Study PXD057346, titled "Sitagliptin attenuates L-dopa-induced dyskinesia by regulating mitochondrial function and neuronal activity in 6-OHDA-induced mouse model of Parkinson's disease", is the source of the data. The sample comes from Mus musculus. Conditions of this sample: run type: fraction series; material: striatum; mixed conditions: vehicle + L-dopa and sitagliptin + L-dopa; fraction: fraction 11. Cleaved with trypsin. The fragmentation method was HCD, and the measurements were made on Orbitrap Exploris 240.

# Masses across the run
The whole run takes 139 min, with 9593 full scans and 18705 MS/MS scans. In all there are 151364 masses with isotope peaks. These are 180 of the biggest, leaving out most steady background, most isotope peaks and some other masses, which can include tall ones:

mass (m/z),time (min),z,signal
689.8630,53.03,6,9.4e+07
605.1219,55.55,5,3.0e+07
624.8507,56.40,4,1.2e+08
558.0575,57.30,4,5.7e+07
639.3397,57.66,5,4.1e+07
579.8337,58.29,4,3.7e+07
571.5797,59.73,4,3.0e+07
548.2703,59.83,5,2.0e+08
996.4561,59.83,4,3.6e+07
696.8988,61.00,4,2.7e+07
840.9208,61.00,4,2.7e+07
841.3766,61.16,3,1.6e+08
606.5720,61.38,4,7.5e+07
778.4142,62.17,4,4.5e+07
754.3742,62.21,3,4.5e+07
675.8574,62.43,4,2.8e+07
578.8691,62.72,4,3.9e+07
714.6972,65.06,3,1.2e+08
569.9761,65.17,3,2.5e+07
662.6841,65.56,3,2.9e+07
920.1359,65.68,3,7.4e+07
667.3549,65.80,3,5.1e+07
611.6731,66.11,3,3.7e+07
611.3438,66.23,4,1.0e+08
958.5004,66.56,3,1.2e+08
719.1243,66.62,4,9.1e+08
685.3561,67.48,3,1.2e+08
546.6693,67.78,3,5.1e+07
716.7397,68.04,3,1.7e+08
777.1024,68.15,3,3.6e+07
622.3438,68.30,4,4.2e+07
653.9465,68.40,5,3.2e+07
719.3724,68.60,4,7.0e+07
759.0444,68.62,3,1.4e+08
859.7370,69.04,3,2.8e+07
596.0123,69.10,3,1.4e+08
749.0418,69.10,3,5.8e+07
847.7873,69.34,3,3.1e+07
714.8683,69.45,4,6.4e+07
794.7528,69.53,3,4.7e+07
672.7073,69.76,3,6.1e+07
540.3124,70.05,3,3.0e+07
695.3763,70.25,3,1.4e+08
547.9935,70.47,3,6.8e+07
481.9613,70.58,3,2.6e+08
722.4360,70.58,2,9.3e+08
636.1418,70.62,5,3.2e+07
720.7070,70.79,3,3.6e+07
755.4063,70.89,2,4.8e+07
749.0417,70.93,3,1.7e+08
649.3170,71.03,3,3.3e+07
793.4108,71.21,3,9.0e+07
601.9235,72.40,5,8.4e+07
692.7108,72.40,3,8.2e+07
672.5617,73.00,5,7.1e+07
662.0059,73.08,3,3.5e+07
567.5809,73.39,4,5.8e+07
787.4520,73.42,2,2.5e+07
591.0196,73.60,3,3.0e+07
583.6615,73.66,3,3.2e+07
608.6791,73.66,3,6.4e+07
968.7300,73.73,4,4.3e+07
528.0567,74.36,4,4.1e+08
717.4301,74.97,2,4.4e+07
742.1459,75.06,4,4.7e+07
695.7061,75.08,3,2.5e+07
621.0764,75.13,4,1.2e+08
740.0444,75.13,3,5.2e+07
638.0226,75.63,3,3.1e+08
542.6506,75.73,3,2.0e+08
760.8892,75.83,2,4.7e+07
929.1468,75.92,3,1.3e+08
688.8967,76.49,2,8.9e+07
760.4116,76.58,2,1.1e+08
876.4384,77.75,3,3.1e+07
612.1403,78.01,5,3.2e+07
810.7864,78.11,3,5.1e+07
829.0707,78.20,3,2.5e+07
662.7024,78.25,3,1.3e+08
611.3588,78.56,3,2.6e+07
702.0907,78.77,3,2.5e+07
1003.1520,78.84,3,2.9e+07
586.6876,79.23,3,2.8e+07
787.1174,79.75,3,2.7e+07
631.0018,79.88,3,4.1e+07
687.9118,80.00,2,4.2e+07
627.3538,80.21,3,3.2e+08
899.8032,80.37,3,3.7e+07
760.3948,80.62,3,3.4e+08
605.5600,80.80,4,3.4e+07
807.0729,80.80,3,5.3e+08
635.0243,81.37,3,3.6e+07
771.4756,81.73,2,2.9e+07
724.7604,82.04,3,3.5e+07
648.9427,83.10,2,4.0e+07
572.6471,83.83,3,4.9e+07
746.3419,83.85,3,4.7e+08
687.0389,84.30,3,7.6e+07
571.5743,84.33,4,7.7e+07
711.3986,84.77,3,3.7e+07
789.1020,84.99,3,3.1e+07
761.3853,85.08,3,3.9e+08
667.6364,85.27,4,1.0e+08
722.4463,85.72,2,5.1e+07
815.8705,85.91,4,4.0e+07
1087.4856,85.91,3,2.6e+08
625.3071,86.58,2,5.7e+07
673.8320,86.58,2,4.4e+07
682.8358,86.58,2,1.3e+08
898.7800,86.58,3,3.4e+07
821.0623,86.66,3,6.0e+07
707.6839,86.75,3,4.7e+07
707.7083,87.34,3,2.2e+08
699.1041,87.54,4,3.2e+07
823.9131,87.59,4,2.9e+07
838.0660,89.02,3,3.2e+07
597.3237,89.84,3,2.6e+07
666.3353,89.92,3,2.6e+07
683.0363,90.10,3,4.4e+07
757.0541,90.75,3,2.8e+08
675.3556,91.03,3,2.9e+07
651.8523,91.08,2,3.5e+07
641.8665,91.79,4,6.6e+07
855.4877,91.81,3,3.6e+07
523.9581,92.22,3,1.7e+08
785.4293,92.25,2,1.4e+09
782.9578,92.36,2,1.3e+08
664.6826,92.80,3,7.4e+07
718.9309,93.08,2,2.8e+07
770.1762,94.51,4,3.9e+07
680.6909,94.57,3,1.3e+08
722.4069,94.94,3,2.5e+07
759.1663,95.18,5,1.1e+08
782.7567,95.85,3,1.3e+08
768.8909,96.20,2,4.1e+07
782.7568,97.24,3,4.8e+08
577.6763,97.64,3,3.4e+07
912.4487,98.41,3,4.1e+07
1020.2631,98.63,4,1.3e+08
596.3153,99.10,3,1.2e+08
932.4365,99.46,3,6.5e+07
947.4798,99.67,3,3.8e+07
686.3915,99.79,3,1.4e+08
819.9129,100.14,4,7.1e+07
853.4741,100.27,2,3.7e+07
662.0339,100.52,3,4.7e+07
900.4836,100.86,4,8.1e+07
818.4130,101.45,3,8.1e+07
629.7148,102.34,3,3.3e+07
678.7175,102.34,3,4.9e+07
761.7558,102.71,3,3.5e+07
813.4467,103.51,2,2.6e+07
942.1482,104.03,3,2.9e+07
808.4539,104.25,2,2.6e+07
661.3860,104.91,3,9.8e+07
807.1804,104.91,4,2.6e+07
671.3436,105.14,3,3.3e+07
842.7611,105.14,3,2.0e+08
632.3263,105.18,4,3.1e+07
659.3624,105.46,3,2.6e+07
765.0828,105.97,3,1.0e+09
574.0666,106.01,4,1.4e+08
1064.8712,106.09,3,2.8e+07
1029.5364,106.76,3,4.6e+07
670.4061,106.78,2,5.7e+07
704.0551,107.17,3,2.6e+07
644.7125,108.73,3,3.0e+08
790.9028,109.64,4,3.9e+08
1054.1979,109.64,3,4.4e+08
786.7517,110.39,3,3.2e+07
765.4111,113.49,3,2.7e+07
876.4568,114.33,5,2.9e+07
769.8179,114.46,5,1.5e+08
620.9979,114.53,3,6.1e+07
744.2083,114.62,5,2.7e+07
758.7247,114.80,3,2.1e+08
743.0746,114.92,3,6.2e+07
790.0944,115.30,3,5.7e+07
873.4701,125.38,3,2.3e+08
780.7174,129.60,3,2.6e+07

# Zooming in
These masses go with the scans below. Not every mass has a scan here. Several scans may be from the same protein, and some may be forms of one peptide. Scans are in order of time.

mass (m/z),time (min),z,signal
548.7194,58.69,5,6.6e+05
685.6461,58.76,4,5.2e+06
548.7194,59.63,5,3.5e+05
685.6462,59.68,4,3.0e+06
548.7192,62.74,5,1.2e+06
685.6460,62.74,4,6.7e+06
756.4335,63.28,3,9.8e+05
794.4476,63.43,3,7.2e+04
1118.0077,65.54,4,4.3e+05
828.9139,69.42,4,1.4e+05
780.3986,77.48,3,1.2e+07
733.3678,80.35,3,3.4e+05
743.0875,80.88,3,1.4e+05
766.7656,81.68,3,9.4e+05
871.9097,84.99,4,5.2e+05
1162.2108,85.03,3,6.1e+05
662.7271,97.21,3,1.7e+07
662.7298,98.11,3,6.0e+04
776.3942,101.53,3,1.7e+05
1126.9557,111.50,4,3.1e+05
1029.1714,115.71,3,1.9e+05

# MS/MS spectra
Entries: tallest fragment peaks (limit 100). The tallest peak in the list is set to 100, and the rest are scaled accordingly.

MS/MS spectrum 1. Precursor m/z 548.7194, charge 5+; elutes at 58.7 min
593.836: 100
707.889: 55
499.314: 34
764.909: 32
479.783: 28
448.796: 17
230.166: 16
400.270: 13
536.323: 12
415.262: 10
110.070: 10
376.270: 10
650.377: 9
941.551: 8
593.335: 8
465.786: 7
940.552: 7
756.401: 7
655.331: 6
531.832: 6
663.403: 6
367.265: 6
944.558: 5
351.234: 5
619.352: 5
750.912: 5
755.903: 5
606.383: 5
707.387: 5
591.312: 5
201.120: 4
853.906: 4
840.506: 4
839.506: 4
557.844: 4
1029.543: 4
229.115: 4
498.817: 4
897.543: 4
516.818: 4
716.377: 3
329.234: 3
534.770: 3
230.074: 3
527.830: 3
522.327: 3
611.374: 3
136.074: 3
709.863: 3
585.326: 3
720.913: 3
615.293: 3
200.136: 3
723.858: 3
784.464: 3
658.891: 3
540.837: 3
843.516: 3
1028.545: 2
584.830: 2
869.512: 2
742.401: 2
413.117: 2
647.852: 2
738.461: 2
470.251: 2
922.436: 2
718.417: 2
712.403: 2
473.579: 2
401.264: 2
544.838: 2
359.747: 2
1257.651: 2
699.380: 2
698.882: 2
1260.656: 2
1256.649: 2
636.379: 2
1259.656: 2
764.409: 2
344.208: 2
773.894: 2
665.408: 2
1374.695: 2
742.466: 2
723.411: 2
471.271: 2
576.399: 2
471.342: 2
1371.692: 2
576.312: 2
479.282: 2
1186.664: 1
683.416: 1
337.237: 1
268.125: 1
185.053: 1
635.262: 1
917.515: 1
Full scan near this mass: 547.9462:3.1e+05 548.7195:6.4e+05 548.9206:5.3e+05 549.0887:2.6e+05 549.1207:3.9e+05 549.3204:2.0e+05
Likeliest peptide: [TMT6plex]-NK[TMT6plex]QELDIN[Deamidated]NITTYK[TMT6plex]K[TMT6plex], 0.95
Protein: Calbindin (Calb1, P12658)
Annotated peaks: 136.074 (imm Y), 201.120 (LD-CO internal), 229.115 (LD internal), 230.074 (N[Deamidated]N internal), 230.166 (intact tag), 344.208 (b1), 351.234 (b2++), 367.265 (y2++), 376.270 (y1), 415.262 (b3++), 448.796 (y3++), 471.271 (b4-NH3++), 479.783 (b4++), 499.314 (y4++), 536.323 (b5++), 540.837 (y5-H2O++), 584.830 (b6-H2O++), 585.326 (b6-NH3++), 593.836 (b6++), 606.383 (y6++), 650.377 (b7++), 663.403 (y7++), 698.882 (b8-H2O++), 699.380 (b8-NH3++), 707.889 (b8++), 712.403 (y8-NH3++), 720.913 (y8++), 723.411 (TTYK[TMT6plex] internal), 755.903 (b9-H2O++), 756.401 (b9-NH3++), 764.909 (b9++), 940.552 (b4-H2O), 941.551 (b4-H2O M+1), 1186.664 (b6)

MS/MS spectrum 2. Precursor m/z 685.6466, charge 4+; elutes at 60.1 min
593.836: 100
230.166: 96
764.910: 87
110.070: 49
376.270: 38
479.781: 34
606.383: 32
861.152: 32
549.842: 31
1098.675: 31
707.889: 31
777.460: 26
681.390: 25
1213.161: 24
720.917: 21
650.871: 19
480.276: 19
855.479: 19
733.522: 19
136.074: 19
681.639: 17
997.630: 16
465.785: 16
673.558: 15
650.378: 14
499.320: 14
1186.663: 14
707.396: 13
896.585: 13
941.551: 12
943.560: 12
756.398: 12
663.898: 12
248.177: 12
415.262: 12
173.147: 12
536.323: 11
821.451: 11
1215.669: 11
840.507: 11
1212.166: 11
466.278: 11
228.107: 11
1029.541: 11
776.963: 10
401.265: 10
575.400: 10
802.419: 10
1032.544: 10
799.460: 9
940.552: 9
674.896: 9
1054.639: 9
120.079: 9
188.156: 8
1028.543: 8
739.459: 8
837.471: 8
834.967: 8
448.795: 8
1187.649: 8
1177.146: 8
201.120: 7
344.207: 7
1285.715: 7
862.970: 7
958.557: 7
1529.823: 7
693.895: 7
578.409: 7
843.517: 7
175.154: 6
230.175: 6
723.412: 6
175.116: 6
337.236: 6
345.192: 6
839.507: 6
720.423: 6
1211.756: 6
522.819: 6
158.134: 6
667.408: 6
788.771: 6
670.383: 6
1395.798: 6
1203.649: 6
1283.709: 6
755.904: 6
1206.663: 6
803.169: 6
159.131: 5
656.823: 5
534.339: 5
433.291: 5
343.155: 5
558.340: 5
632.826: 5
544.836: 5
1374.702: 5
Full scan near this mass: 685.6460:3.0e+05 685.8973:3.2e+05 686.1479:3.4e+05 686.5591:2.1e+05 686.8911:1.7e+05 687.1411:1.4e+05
The same neutral mass as scan 1, in a different charge state. A modification may sit on another residue here, which would move the fragments between the two sites. Shared peaks include that scan's b6++, b7++, b9++, y1, y3++, y4++, y6++ and y8++.
Likeliest peptide: [TMT6plex]-NK[TMT6plex]QELDINN[Deamidated]ITTYK[TMT6plex]K[TMT6plex], 0.90 or [TMT6plex]-NK[TMT6plex]QELDIN[Deamidated]NITTYK[TMT6plex]K[TMT6plex], 0.05
Positional isomers that this scan does not fully resolve.
Protein: Calbindin (Calb1, P12658)
Annotated peaks under the best match: 136.074 (imm Y), 230.166 (intact tag), 343.155 (DIN internal), 344.207 (b1), 376.270 (y1), 415.262 (b3++), 448.795 (y3++), 479.781 (b4++), 499.320 (y4++), 536.323 (b5++), 549.842 (y5++), 593.836 (b6++), 606.383 (y6++), 650.378 (b7++), 663.898 (y7++), 681.390 (prec-NH3++++), 681.639 (prec-NH3++++ M+1), 707.396 (b8++), 720.917 (y8++), 723.412 (TTYK[TMT6plex] internal), 733.522 (y2), 755.904 (b9-H2O++), 756.398 (b9-NH3++), 764.910 (b9++), 777.460 (y9++), 788.771 (b14+++), 799.460 (y14+++), 821.451 (b10++), 834.967 (y10++), 862.970 (b11-H2O++), 896.585 (y3), 940.552 (b4-H2O), 958.557 (b4), 997.630 (y4), 1098.675 (y5), 1186.663 (b6), 1211.756 (y6)

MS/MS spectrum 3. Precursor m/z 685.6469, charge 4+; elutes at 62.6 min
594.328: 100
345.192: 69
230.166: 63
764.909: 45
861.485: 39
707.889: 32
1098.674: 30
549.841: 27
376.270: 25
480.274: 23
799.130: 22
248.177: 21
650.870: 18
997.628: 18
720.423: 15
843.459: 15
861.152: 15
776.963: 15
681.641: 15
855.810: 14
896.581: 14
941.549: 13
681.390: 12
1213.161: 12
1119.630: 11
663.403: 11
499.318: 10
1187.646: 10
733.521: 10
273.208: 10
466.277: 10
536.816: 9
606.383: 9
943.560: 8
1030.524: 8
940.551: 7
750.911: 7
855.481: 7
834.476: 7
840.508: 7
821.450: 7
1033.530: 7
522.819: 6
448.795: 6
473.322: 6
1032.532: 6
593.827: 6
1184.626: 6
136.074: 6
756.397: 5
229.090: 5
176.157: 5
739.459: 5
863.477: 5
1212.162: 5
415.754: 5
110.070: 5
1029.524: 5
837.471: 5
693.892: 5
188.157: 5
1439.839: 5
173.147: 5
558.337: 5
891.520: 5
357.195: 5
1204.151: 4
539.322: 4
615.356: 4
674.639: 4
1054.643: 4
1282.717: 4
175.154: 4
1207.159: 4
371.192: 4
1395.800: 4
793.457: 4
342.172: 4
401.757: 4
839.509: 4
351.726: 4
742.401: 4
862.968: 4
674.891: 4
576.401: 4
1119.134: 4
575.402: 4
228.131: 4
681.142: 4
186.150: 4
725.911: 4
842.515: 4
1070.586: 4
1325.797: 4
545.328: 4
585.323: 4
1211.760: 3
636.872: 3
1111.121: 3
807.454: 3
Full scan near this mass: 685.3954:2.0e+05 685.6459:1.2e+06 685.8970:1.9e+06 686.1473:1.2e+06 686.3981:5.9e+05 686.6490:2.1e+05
Same precursor as scan 2, but 3 min later. A modification may sit on another residue here, which would move the fragments between the two sites. The peaks in common include scan 2's y3, y3++, y4, y4++, y5, y5++, y6 and y6++.
Likeliest peptide: [TMT6plex]-N[Deamidated]K[TMT6plex]QELDINNITTYK[TMT6plex]K[TMT6plex], 0.99
Protein: Calbindin (Calb1, P12658)
Annotated peaks: 136.074 (imm Y), 228.131 (IN internal), 229.090 (NN internal), 230.166 (intact tag), 342.172 (INN internal), 345.192 (b1), 351.726 (b2++), 376.270 (y1), 415.754 (b3++), 448.795 (y3++), 480.274 (b4++), 499.318 (y4++), 536.816 (b5++), 549.841 (y5++), 585.323 (b6-H2O++), 594.328 (b6++), 606.383 (y6++), 615.356 (K[TMT6plex]QE internal), 650.870 (b7++), 663.403 (y7++), 681.142 (prec-H2O++++), 681.390 (prec-NH3++++), 681.641 (prec-NH3++++ M+1), 707.889 (b8++), 720.423 (y8++), 733.521 (y2), 756.397 (b9-NH3++), 764.909 (b9++), 776.963 (y9++), 799.130 (y14+++), 821.450 (b10++), 834.476 (y10++), 862.968 (b11-H2O++), 863.477 (b11-H2O++ M+1), 896.581 (y3), 997.628 (y4), 1098.674 (y5), 1187.646 (b6), 1211.760 (y6), 1282.717 (b7-H2O), 1325.797 (y7), 1439.839 (y8)

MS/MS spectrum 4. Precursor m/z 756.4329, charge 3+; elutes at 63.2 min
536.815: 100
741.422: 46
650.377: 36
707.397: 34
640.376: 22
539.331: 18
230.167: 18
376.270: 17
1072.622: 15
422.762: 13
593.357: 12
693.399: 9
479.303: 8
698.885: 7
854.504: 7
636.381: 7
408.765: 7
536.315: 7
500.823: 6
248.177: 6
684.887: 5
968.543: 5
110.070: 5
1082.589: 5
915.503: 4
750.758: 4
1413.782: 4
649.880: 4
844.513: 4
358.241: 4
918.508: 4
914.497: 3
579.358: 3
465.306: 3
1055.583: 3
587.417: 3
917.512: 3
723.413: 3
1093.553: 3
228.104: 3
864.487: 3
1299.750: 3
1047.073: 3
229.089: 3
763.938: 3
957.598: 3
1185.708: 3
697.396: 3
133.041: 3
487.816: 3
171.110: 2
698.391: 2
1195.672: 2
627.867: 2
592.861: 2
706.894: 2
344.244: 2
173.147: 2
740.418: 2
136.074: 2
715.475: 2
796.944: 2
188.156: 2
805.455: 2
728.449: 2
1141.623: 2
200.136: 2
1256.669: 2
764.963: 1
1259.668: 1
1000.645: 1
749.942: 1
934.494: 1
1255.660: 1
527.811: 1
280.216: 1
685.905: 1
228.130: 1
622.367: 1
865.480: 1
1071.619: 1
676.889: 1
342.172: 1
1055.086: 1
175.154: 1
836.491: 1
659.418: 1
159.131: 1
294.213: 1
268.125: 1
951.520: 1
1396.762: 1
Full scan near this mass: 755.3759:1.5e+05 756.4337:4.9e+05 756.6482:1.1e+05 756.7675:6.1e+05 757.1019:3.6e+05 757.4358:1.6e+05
Likeliest peptide: [TMT6plex]-K[TMT6plex]QELDINNITTYK[TMT6plex], 0.99
Protein: Calbindin (Calb1, P12658)
Annotated peaks: 136.074 (imm Y), 200.136 (IN-CO internal), 228.130 (IN internal), 229.089 (NN internal), 230.167 (intact tag), 294.213 (b1++), 342.172 (INN internal), 358.241 (b2++), 376.270 (y1), 422.762 (b3++), 479.303 (b4++), 527.811 (b5-H2O++), 536.815 (b5++), 539.331 (y2), 587.417 (b1), 593.357 (b6++), 622.367 (y3-H2O), 640.376 (y3), 650.377 (b7++), 698.391 (b8-H2O++), 698.885 (b8-NH3++), 707.397 (b8++), 715.475 (b2), 723.413 (y4-H2O), 741.422 (y4), 750.758 (prec-NH3+++), 763.938 (b9++), 805.455 (b10-H2O++), 836.491 (y5-H2O), 844.513 (b3), 854.504 (y5), 951.520 (y6-NH3), 957.598 (b4), 968.543 (y6), 1072.622 (b5), 1082.589 (y7), 1185.708 (b6), 1195.672 (y8), 1299.750 (b7), 1396.762 (b8-NH3), 1413.782 (b8)

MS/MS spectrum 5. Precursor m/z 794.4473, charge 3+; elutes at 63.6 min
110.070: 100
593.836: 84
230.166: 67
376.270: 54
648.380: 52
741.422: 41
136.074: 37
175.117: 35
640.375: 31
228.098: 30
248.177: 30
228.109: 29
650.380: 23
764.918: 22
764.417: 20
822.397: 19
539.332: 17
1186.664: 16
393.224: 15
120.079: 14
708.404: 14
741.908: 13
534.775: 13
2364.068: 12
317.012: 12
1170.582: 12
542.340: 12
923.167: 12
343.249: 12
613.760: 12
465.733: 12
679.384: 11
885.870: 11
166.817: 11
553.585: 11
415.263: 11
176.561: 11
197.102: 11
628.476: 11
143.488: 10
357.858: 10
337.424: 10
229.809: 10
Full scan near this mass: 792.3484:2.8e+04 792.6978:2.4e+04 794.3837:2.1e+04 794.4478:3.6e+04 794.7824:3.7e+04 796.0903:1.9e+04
Relative to scan 4, the neutral mass is about 114.04 Da heavier. Shared peaks include that scan's y1, y2, y3 and y4. Shifted by that mass, divided by the ion's charge: scan 4's b2++ to 415.263 (b3++ here), b5 to 1186.664 (b6 here), b5++ to 593.836 (b6++ here), b6++ to 650.380 (b7++ here), b8++ to 764.417 (b9++ here).
Likeliest peptide: [TMT6plex]-NK[TMT6plex]QELDINNITTYK[TMT6plex], 0.99
Protein: Calbindin (Calb1, P12658)
Annotated peaks: 136.074 (imm Y), 230.166 (intact tag), 376.270 (y1), 415.263 (b3++), 539.332 (y2), 593.836 (b6++), 640.375 (y3), 650.380 (b7++), 741.422 (y4), 764.417 (b9++), 764.918 (b9++ M+1), 1186.664 (b6)

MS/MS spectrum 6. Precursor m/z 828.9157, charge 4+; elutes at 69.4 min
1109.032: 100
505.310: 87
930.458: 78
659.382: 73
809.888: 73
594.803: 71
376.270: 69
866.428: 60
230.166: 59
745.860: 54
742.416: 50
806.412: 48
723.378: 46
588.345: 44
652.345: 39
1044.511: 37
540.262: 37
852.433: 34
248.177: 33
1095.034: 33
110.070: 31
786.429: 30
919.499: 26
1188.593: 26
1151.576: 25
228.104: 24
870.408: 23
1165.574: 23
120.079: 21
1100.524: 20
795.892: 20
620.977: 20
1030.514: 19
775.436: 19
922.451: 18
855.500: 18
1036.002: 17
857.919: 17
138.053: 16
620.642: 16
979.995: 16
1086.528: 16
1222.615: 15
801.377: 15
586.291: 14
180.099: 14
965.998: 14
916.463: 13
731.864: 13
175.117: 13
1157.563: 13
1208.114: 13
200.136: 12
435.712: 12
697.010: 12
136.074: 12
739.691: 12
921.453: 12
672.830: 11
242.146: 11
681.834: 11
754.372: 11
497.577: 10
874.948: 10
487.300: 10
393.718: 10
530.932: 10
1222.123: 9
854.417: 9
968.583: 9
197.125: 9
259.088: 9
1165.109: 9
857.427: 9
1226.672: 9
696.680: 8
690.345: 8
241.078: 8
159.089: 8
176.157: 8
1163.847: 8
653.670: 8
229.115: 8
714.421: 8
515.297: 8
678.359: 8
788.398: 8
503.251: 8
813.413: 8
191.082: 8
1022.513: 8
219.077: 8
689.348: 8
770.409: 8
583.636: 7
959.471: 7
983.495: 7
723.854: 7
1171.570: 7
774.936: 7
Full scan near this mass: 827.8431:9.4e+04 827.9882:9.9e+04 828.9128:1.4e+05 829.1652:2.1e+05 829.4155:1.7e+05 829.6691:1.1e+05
Likeliest peptide: [TMT6plex]-RREDSLSDSSQQLQVEELLM[Oxidation]AM[Oxidation]EK[TMT6plex], 0.99
Protein: Isoform 2 of ELKS/Rab6-interacting/CAST family member 1 (Erc1, Q99MI1-2)
Annotated peaks: 191.082 (M[Oxidation]A-CO internal), 219.077 (M[Oxidation]A internal), 229.115 (VE internal), 230.166 (intact tag), 241.078 (EE-H2O internal), 242.146 (QL internal), 259.088 (EE internal), 376.270 (y1), 393.718 (b4++), 435.712 (y5++), 487.300 (y2-H2O), 497.577 (b11+++), 505.310 (y2), 540.262 (b12+++), 586.291 (b8-NH3++), 588.345 (y3-CH4SO), 594.803 (b8++), 620.642 (b14+++), 620.977 (b14+++ M+1), 652.345 (y3), 653.670 (b15+++), 659.382 (y4-CH4SO), 672.830 (b10-H2O++), 681.834 (b10++), 696.680 (b16+++), 697.010 (b16+++ M+1), 723.378 (y4), 739.691 (b17+++), 745.860 (b11++), 786.429 (b4), 801.377 (b12-NH3++), 806.412 (y5-CH4SO), 809.888 (b12++), 857.427 (b13-H2O++), 857.919 (b13-NH3++), 866.428 (b13++), 870.408 (y5), 919.499 (y6-CH4SO), 921.453 (b14-H2O++), 930.458 (b14++), 979.995 (b15++), 983.495 (y6), 1036.002 (b16-NH3++), 1044.511 (b16++), 1100.524 (b17-NH3++), 1109.032 (b17++), 1165.574 (b18++), 1171.570 (b8-NH3), 1188.593 (b8), 1222.123 (b19++), 1222.615 (b19++ M+1)

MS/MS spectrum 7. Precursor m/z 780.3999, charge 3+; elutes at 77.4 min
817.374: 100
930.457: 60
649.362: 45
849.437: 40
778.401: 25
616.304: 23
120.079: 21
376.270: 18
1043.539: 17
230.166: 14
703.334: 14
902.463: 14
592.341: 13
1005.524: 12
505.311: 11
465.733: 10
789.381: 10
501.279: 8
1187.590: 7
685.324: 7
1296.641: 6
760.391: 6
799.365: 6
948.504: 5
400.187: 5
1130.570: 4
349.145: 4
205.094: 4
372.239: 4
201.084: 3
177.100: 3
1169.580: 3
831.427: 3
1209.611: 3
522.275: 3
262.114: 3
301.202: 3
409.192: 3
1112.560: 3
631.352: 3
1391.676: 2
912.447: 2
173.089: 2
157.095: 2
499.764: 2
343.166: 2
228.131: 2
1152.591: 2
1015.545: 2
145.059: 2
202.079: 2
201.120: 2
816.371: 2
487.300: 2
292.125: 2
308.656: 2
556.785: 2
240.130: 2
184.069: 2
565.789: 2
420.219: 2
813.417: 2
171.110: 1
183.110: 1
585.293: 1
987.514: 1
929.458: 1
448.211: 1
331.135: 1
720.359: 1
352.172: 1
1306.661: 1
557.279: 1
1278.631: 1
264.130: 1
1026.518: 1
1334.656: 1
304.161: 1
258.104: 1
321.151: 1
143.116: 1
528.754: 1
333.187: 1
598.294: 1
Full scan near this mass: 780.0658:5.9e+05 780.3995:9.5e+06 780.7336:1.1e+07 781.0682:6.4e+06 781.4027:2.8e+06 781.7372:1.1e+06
Likeliest peptide: [TMT6plex]-AAEDSNLISGFGVAEGSEK[TMT6plex], 0.99
Protein: AP2-associated protein kinase 1 (Aak1, Q3UHJ0)
Annotated peaks: 120.079 (imm F), 143.116 (VA-CO internal), 145.059 (SG internal), 157.095 (GV internal), 171.110 (VA internal), 173.089 (AE-CO internal), 177.100 (GF-CO internal), 183.110 (IS-H2O internal), 184.069 (SN-H2O internal), 201.084 (AE internal), 201.120 (IS internal), 202.079 (SN internal), 205.094 (GF internal), 228.131 (NL internal), 230.166 (intact tag), 258.104 (AEG internal), 262.114 (GFG internal), 292.125 (SGF internal), 301.202 (b1), 304.161 (FGV internal), 349.145 (SGFG internal), 372.239 (b2), 376.270 (y1), 487.300 (y2-H2O), 501.279 (b3), 505.311 (y2), 592.341 (y3), 598.294 (b4-H2O), 616.304 (b4), 631.352 (y4-H2O), 649.362 (y4), 685.324 (b5-H2O), 703.334 (b5), 760.391 (y5-H2O), 778.401 (y5), 789.381 (a6), 799.365 (b6-H2O), 817.374 (b6), 831.427 (y6-H2O), 849.437 (y6), 902.463 (a7), 912.447 (b7-H2O), 930.457 (b7), 948.504 (y7), 987.514 (y8-H2O), 1005.524 (y8), 1015.545 (a8), 1026.518 (b8-NH3), 1043.539 (b8), 1112.560 (b9-H2O), 1130.570 (b9), 1152.591 (y9), 1169.580 (b10-H2O), 1187.590 (b10), 1209.611 (y10), 1278.631 (y11-H2O), 1296.641 (y11), 1306.661 (a11), 1334.656 (b11), 1391.676 (b12)

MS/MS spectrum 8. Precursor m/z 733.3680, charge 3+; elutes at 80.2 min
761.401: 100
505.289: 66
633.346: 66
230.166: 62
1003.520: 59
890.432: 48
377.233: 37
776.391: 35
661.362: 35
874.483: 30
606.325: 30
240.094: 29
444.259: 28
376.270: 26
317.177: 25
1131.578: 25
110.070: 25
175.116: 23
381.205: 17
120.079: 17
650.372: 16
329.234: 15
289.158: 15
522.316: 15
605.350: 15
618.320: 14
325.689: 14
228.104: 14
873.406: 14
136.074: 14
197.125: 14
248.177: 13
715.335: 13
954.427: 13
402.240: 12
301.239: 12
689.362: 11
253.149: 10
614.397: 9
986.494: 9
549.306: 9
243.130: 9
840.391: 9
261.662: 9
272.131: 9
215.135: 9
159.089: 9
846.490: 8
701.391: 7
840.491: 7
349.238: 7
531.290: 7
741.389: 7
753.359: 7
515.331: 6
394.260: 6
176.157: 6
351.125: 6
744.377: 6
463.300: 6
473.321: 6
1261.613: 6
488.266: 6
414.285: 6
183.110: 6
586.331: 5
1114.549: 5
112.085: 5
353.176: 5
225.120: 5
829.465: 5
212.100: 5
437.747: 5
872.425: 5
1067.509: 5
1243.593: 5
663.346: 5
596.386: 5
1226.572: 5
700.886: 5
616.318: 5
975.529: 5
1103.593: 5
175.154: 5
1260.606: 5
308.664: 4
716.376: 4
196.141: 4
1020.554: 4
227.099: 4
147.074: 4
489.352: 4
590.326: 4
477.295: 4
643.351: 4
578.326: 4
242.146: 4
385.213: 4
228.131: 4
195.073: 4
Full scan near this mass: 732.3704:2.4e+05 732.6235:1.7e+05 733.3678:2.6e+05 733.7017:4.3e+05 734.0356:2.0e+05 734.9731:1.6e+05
Likeliest peptide: [TMT6plex]-FQQQLEQLNSM[Oxidation]GFINR, 0.99
Protein: Ubiquilin-4 (Ubqln4, Q99NB8)
Annotated peaks: 112.085 (imm R-NH3), 120.079 (imm F), 175.116 (y1), 230.166 (intact tag), 272.131 (y2-NH3), 289.158 (y2), 349.238 (a1), 377.233 (b1), 385.213 (y3-NH3), 402.240 (y3), 477.295 (a2), 488.266 (b2-NH3), 505.289 (b2), 549.306 (y4), 605.350 (a3), 606.325 (y5), 616.318 (b3-NH3), 633.346 (b3), 689.362 (y6-CH4SO), 744.377 (b4-NH3), 753.359 (y6), 761.401 (b4), 776.391 (y7-CH4SO), 840.391 (y7), 846.490 (a5), 874.483 (b5), 890.432 (y8-CH4SO), 954.427 (y8), 975.529 (a6), 986.494 (b6-NH3), 1003.520 (b6), 1067.509 (y9), 1103.593 (a7), 1114.549 (b7-NH3), 1131.578 (b7), 1260.606 (y11-CH4SO), 1261.613 (y11-CH4SO M+1)

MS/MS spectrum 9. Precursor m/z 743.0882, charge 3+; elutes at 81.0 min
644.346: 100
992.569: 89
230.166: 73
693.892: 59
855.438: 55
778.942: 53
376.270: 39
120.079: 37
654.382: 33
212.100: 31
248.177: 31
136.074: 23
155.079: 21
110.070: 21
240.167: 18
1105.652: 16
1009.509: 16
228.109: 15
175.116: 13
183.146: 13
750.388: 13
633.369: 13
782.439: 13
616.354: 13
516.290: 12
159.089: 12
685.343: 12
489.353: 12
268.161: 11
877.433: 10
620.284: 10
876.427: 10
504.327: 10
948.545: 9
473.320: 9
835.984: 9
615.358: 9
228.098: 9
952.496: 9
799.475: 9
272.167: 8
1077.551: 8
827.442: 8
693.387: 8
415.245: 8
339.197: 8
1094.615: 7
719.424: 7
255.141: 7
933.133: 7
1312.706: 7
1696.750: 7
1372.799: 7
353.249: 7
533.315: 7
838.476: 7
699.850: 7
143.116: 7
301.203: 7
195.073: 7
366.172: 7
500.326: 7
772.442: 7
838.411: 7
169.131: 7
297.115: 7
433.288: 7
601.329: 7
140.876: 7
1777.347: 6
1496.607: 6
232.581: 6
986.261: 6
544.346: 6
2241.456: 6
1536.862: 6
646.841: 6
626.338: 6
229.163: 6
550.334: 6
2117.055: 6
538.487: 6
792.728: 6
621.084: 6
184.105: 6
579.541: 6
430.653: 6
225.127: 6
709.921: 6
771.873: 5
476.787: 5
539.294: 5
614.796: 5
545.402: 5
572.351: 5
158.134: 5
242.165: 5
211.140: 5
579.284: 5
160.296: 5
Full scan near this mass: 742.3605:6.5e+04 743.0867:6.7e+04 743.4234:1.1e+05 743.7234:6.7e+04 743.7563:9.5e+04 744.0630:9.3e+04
Likeliest peptide: [TMT6plex]-GQTQPNPGILPIQPALTPR, 0.99
Protein: AP2-associated protein kinase 1 (Aak1, Q3UHJ0)
Annotated peaks: 175.116 (y1), 230.166 (intact tag), 255.141 (y2-NH3), 268.161 (PGI internal), 272.167 (y2), 339.197 (PIQ internal), 366.172 (PNPG internal), 415.245 (b2), 516.290 (b3), 616.354 (a4), 626.338 (b4-H2O), 644.346 (b4), 654.382 (y6), 782.439 (y7), 827.442 (a6), 838.411 (b6-NH3), 855.438 (b6), 952.496 (b7), 992.569 (y9), 1009.509 (b8), 1105.652 (y10), 1372.799 (y13)

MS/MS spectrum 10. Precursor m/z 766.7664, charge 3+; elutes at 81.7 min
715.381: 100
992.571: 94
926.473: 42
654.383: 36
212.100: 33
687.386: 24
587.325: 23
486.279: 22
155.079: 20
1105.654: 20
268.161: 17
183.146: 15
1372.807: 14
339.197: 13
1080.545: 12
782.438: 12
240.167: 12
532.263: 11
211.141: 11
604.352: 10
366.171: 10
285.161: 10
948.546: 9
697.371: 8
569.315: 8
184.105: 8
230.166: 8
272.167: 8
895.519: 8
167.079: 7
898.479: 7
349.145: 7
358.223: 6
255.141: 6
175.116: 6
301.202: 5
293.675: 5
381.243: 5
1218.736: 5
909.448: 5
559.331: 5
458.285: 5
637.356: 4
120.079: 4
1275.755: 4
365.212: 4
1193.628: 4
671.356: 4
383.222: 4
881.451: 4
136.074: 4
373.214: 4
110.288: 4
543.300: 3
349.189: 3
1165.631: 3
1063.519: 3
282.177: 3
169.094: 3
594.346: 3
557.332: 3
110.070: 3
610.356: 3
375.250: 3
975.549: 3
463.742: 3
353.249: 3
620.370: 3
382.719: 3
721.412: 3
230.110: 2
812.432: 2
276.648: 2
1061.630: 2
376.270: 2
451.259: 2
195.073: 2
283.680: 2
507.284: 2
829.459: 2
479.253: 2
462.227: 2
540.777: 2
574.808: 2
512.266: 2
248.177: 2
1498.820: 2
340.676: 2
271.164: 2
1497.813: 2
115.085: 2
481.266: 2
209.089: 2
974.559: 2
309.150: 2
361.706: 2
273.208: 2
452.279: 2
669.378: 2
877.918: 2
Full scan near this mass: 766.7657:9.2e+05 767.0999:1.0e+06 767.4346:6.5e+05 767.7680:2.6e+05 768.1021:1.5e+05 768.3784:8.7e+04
Against scan 9, this peptide measures about 71.03 Da heavier. The peaks in common include that scan's y1, y2, y6, y7, y9, y10 and y13. Moved by the same mass: that scan's b2 to 486.279 (b3 here), b3 to 587.325 (b4 here), b4 to 715.381 (b5 here), b6 to 926.473 (b7 here), b8 to 1080.545 (b9 here).
Likeliest peptide: [TMT6plex]-AGQTQPNPGILPIQPALTPR, 0.99
Protein: AP2-associated protein kinase 1 (Aak1, Q3UHJ0)
Annotated peaks: 155.079 (PG internal), 169.094 (PA internal), 175.116 (y1), 183.146 (LP-CO internal), 184.105 (PN-CO internal), 211.141 (LP internal), 212.100 (PN internal), 230.110 (QT internal), 230.166 (intact tag), 255.141 (y2-NH3), 268.161 (PGI internal), 272.167 (y2), 273.208 (a1), 282.177 (PAL internal), 301.202 (b1), 309.150 (PNP internal), 339.197 (PIQ internal), 358.223 (b2), 366.171 (PNPG internal), 373.214 (y3), 381.243 (PGIL internal), 382.719 (y7-H2O++), 383.222 (PALT internal), 452.279 (LPIQ internal), 458.285 (a3), 479.253 (PNPGI internal), 486.279 (b3), 507.284 (PIQPA internal), 557.332 (y5), 559.331 (a4), 569.315 (b4-H2O), 587.325 (b4), 620.370 (PIQPAL internal), 637.356 (y6-NH3), 654.383 (y6), 687.386 (a5), 697.371 (b5-H2O), 715.381 (b5), 782.438 (y7), 812.432 (b6), 895.519 (y8), 898.479 (a7), 909.448 (b7-NH3), 926.473 (b7), 974.559 (y9-H2O), 975.549 (y9-NH3), 992.571 (y9), 1063.519 (b9-NH3), 1080.545 (b9), 1105.654 (y10), 1165.631 (a10), 1193.628 (b10), 1218.736 (y11), 1275.755 (y12), 1372.807 (y13), 1498.820 (b13-H2O)

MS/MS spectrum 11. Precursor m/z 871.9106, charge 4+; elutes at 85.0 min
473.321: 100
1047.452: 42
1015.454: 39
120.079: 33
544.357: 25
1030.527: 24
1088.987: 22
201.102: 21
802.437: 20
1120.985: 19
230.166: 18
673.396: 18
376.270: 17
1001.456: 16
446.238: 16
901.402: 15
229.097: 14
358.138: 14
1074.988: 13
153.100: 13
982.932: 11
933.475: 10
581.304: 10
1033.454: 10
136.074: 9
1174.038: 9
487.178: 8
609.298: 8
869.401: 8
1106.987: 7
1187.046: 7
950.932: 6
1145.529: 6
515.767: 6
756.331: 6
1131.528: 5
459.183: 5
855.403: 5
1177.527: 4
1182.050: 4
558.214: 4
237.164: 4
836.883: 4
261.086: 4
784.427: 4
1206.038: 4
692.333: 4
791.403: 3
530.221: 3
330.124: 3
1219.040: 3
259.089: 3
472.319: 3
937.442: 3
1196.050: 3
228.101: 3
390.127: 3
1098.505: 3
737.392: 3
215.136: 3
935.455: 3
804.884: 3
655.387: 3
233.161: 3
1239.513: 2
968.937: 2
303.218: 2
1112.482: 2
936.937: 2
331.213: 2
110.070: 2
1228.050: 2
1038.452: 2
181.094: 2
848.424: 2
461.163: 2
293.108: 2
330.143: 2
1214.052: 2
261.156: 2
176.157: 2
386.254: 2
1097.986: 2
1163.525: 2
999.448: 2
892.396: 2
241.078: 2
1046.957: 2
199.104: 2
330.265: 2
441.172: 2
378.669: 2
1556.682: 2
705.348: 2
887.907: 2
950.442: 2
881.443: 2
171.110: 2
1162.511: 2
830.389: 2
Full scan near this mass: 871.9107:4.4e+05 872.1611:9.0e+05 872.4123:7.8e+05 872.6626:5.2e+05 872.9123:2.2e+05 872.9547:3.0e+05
Likeliest peptide: [TMT6plex]-TDYM[Oxidation]VGSYGPRAEEYEFLTPMEEAPK[TMT6plex], 0.99
Protein: Rho GDP-dissociation inhibitor 1 (Arhgdia, Q99PT1)
Annotated peaks: 120.079 (imm F), 136.074 (imm Y), 171.110 (TP-CO internal), 181.094 (TP-H2O internal), 199.104 (TP internal), 201.102 (PM-CO internal), 215.136 (LT internal), 229.097 (PM internal), 230.166 (intact tag), 233.161 (FL-CO internal), 237.164 (y2++), 241.078 (EE-H2O internal), 259.089 (EE internal), 261.086 (ME internal), 261.156 (FL internal), 293.108 (EY internal), 303.218 (a1), 330.124 (AEE internal), 330.143 (TPM internal), 331.213 (b1), 358.138 (PME internal), 376.270 (y1), 390.127 (MEE internal), 446.238 (b2), 459.183 (TPME internal), 461.163 (MEEA internal), 473.321 (y2), 487.178 (PMEE internal), 515.767 (y7++), 544.357 (y3), 558.214 (PMEEA internal), 581.304 (a3), 609.298 (b3), 655.387 (y4-H2O), 673.396 (y4), 692.333 (b4-CH4SO), 756.331 (b4), 784.427 (y5-H2O), 791.403 (b5-CH4SO), 802.437 (y5), 836.883 (b13++), 848.424 (b6-CH4SO), 855.403 (b5), 892.396 (b14-H2O++), 901.402 (b14++), 933.475 (y6), 935.455 (b7-CH4SO), 982.932 (b15++), 999.448 (b7), 1030.527 (y7), 1038.452 (b16-H2O++), 1047.452 (b16++), 1098.505 (b8-CH4SO), 1112.482 (b17-NH3++), 1120.985 (b17++), 1162.511 (b8), 1177.527 (b18++), 1219.040 (b19-H2O++), 1228.050 (b19++)

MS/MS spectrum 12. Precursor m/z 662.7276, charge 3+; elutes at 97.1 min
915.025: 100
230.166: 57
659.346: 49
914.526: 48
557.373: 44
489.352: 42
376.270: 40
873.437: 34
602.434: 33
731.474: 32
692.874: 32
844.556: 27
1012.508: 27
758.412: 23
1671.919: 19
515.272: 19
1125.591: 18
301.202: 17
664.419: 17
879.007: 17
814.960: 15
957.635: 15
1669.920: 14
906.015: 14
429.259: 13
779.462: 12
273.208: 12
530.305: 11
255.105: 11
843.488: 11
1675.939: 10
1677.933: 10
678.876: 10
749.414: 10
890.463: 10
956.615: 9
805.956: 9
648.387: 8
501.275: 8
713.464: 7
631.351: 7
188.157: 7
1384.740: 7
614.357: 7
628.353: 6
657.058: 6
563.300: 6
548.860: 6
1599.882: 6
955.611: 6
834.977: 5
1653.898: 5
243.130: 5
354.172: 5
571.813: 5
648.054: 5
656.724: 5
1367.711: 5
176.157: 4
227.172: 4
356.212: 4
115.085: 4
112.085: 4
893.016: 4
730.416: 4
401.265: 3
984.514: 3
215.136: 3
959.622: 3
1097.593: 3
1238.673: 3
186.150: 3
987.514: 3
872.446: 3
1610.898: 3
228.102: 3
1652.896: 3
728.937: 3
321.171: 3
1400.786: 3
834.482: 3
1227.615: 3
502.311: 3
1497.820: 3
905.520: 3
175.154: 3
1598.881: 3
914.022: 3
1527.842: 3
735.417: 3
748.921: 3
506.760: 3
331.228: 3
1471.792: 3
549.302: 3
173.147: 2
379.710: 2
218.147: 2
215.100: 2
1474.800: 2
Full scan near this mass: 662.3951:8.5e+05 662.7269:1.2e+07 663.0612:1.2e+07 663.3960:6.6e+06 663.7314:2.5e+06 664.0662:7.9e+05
Likeliest peptide: [TMT6plex]-AQTEVDRLLEILK[TMT6plex], 0.99
Protein: Isoform 2 of ELKS/Rab6-interacting/CAST family member 1 (Erc1, Q99MI1-2) (or a close relative)
Annotated peaks: 112.085 (imm R-NH3), 215.100 (VD internal), 215.136 (LE-CO internal), 227.172 (LL internal), 230.166 (intact tag), 243.130 (LE internal), 273.208 (a1), 301.202 (b1), 356.212 (LLE internal), 376.270 (y1), 401.265 (a2), 429.259 (b2), 489.352 (y2), 502.311 (a3), 506.760 (b7-NH3++), 515.272 (b7++), 530.305 (b3), 548.860 (y7-NH3++), 557.373 (y7++), 563.300 (b8-NH3++), 571.813 (b8++), 602.434 (y3), 628.353 (b9++), 631.351 (a4), 656.724 (prec-H2O+++), 657.058 (prec-NH3+++), 659.346 (b4), 664.419 (y9++), 692.874 (b10++), 713.464 (y4-H2O), 728.937 (y10++), 730.416 (a5), 731.474 (y4), 749.414 (b11++), 758.412 (b5), 779.462 (y11++), 805.956 (b12++), 834.482 (y12-H2O++), 834.977 (y12-NH3++), 843.488 (y12++), 844.556 (y5), 873.437 (b6), 957.635 (y6), 1012.508 (b7-NH3), 1125.591 (b8-NH3), 1238.673 (b9-NH3), 1367.711 (b10-NH3), 1384.740 (b10), 1497.820 (b11), 1610.898 (b12)

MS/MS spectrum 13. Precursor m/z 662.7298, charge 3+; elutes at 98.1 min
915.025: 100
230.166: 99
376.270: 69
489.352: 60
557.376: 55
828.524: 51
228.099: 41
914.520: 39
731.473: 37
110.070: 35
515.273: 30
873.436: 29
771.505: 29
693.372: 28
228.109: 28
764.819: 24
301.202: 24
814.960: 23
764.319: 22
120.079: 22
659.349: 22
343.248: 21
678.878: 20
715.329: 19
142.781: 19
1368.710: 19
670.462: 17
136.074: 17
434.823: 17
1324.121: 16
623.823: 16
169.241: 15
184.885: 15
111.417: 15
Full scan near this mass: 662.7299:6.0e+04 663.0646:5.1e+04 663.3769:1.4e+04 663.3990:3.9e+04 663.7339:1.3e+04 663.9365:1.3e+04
Same precursor as scan 12. Recurring here: that scan's b1, b4, b6, b7++, y1, y2, y4 and y7++.
Likeliest peptide: [TMT6plex]-AQTEVDRLLEILK[TMT6plex], 0.99
Protein: Isoform 2 of ELKS/Rab6-interacting/CAST family member 1 (Erc1, Q99MI1-2) (or a close relative)
Annotated peaks: 230.166 (intact tag), 301.202 (b1), 376.270 (y1), 489.352 (y2), 515.273 (b7++), 557.376 (y7++), 659.349 (b4), 731.473 (y4), 873.436 (b6)

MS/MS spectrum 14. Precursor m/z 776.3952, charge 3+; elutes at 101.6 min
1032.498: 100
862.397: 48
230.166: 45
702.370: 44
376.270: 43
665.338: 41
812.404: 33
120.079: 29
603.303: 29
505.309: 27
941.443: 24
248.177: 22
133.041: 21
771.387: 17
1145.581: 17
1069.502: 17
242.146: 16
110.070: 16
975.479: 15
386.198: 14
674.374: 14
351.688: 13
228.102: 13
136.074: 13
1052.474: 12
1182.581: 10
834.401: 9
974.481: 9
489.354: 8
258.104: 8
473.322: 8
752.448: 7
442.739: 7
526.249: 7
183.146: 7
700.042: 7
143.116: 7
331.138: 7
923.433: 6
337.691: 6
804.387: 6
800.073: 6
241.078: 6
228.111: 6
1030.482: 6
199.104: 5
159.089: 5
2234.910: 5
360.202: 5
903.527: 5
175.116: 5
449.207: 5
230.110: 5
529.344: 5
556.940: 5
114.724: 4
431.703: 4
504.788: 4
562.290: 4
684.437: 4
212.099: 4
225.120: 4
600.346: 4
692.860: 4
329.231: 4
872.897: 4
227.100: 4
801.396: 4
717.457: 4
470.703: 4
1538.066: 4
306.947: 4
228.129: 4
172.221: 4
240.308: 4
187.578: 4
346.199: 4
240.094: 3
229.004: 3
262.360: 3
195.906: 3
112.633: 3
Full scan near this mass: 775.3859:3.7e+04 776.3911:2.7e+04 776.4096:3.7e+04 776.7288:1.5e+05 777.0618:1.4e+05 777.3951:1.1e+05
Likeliest peptide: [TMT6plex]-VC[Carbamidomethyl]NVC[Carbamidomethyl]LGILQEFC[Carbamidomethyl]EK[TMT6plex], 0.99
Protein: tRNA pseudouridine synthase Pus10 (Pus10, Q9D3U0)
Annotated peaks: 120.079 (imm F), 133.041 (imm C(cam)), 230.110 (QE-CO internal), 230.166 (intact tag), 240.094 (QE-H2O internal), 242.146 (LQ internal), 258.104 (QE internal), 329.231 (b1), 331.138 (C[Carbamidomethyl]LG internal), 376.270 (y1), 505.309 (y2), 526.249 (y6-H2O++), 603.303 (b3), 665.338 (y3), 674.374 (a4), 702.370 (b4), 812.404 (y4), 834.401 (a5), 862.397 (b5), 923.433 (y5-H2O), 941.443 (y5), 975.479 (b6), 1032.498 (b7), 1052.474 (y6-NH3), 1069.502 (y6), 1145.581 (b8), 1182.581 (y7)

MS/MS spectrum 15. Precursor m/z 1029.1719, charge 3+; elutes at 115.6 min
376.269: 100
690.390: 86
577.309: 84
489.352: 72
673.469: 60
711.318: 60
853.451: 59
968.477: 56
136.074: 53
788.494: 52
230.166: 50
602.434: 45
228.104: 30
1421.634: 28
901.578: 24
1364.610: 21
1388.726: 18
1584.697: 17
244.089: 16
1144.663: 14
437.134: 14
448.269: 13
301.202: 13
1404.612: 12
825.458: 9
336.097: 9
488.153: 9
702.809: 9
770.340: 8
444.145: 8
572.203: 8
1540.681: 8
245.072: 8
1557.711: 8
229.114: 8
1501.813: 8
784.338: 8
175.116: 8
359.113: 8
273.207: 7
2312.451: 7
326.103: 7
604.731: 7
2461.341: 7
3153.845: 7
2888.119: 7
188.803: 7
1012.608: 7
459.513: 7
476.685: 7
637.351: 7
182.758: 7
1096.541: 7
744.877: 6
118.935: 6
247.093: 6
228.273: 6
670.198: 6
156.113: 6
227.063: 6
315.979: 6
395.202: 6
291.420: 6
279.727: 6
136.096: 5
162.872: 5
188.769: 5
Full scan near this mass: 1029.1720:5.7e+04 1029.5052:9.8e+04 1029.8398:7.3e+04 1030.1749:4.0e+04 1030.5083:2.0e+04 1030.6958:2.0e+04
Likeliest peptide: [TMT6plex]-AFELYDQD[Dehydrated]GNGYIDENELDALLK[TMT6plex], 0.85 or another sequence or form, 0.15
Protein: Calbindin (Calb1, P12658)
Annotated peaks: 136.074 (imm Y), 227.063 (DE-H2O internal), 229.114 (ID internal), 230.166 (intact tag), 244.089 (DQ internal), 245.072 (DE internal), 273.207 (a1), 301.202 (b1), 326.103 (D[Dehydrated]GNG internal), 359.113 (DEN internal), 376.269 (y1), 448.269 (b2), 488.153 (DENE internal), 489.352 (y2), 577.309 (b3), 602.434 (y3), 637.351 (y9++), 673.469 (y4), 690.390 (b4), 788.494 (y5), 825.458 (a5), 853.451 (b5), 901.578 (y6), 968.477 (b6), 1012.608 (y7-H2O), 1096.541 (b7), 1144.663 (y8), 1364.610 (b10), 1388.726 (y10), 1404.612 (b11-NH3), 1421.634 (b11), 1501.813 (y11), 1584.697 (b12)

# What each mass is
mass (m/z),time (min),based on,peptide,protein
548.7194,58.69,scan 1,[TMT6plex]-NK[TMT6plex]QELDIN[Deamidated]NITTYK[TMT6plex]K[TMT6plex],Calb1
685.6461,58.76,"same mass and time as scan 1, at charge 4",[TMT6plex]-NK[TMT6plex]QELDIN[Deamidated]NITTYK[TMT6plex]K[TMT6plex],Calb1
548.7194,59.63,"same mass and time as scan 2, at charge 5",[TMT6plex]-NK[TMT6plex]QELDINN[Deamidated]ITTYK[TMT6plex]K[TMT6plex] (site uncertain),Calb1
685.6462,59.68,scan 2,[TMT6plex]-NK[TMT6plex]QELDINN[Deamidated]ITTYK[TMT6plex]K[TMT6plex] (site uncertain),Calb1
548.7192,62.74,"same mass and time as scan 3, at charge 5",[TMT6plex]-N[Deamidated]K[TMT6plex]QELDINNITTYK[TMT6plex]K[TMT6plex],Calb1
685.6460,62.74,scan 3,[TMT6plex]-N[Deamidated]K[TMT6plex]QELDINNITTYK[TMT6plex]K[TMT6plex],Calb1
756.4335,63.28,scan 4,[TMT6plex]-K[TMT6plex]QELDINNITTYK[TMT6plex],Calb1
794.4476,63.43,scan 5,[TMT6plex]-NK[TMT6plex]QELDINNITTYK[TMT6plex],Calb1
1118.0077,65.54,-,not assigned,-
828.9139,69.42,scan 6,[TMT6plex]-RREDSLSDSSQQLQVEELLM[Oxidation]AM[Oxidation]EK[TMT6plex],Erc1
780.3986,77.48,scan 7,[TMT6plex]-AAEDSNLISGFGVAEGSEK[TMT6plex],Aak1
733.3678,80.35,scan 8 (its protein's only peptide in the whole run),[TMT6plex]-FQQQLEQLNSM[Oxidation]GFINR,Ubqln4 (rests on one peptide)
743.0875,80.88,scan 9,[TMT6plex]-GQTQPNPGILPIQPALTPR,Aak1
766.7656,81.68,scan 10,[TMT6plex]-AGQTQPNPGILPIQPALTPR,Aak1
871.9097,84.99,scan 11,[TMT6plex]-TDYM[Oxidation]VGSYGPRAEEYEFLTPMEEAPK[TMT6plex],Arhgdia
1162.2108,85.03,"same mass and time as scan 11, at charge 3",[TMT6plex]-TDYM[Oxidation]VGSYGPRAEEYEFLTPMEEAPK[TMT6plex],Arhgdia
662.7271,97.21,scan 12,[TMT6plex]-AQTEVDRLLEILK[TMT6plex],Erc1 (or a close relative)
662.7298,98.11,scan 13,[TMT6plex]-AQTEVDRLLEILK[TMT6plex],Erc1 (or a close relative)
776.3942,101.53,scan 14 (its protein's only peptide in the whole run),[TMT6plex]-VC[Carbamidomethyl]NVC[Carbamidomethyl]LGILQEFC[Carbamidomethyl]EK[TMT6plex],Pus10 (rests on one peptide)
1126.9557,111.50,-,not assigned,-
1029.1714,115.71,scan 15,[TMT6plex]-AFELYDQD[Dehydrated]GNGYIDENELDALLK[TMT6plex],Calb1

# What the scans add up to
- Scans 1, 2, 3, 4, 5 and 15: 4 peptides of Calbindin (Calb1, P12658). These scans cover residues 194-216 and 222-236 of its 261 residues.
- Scans 6, 12 and 13: 2 peptides of Isoform 2 of ELKS/Rab6-interacting/CAST family member 1 (Erc1, Q99MI1-2). These scans cover residues 754-766 and 820-843 of its 976 residues. 1 of the peptides could also come from a close relative.
- Scans 7, 9 and 10: 3 peptides of AP2-associated protein kinase 1 (Aak1, Q3UHJ0). These scans cover residues 372-391 and 892-910 of its 959 residues.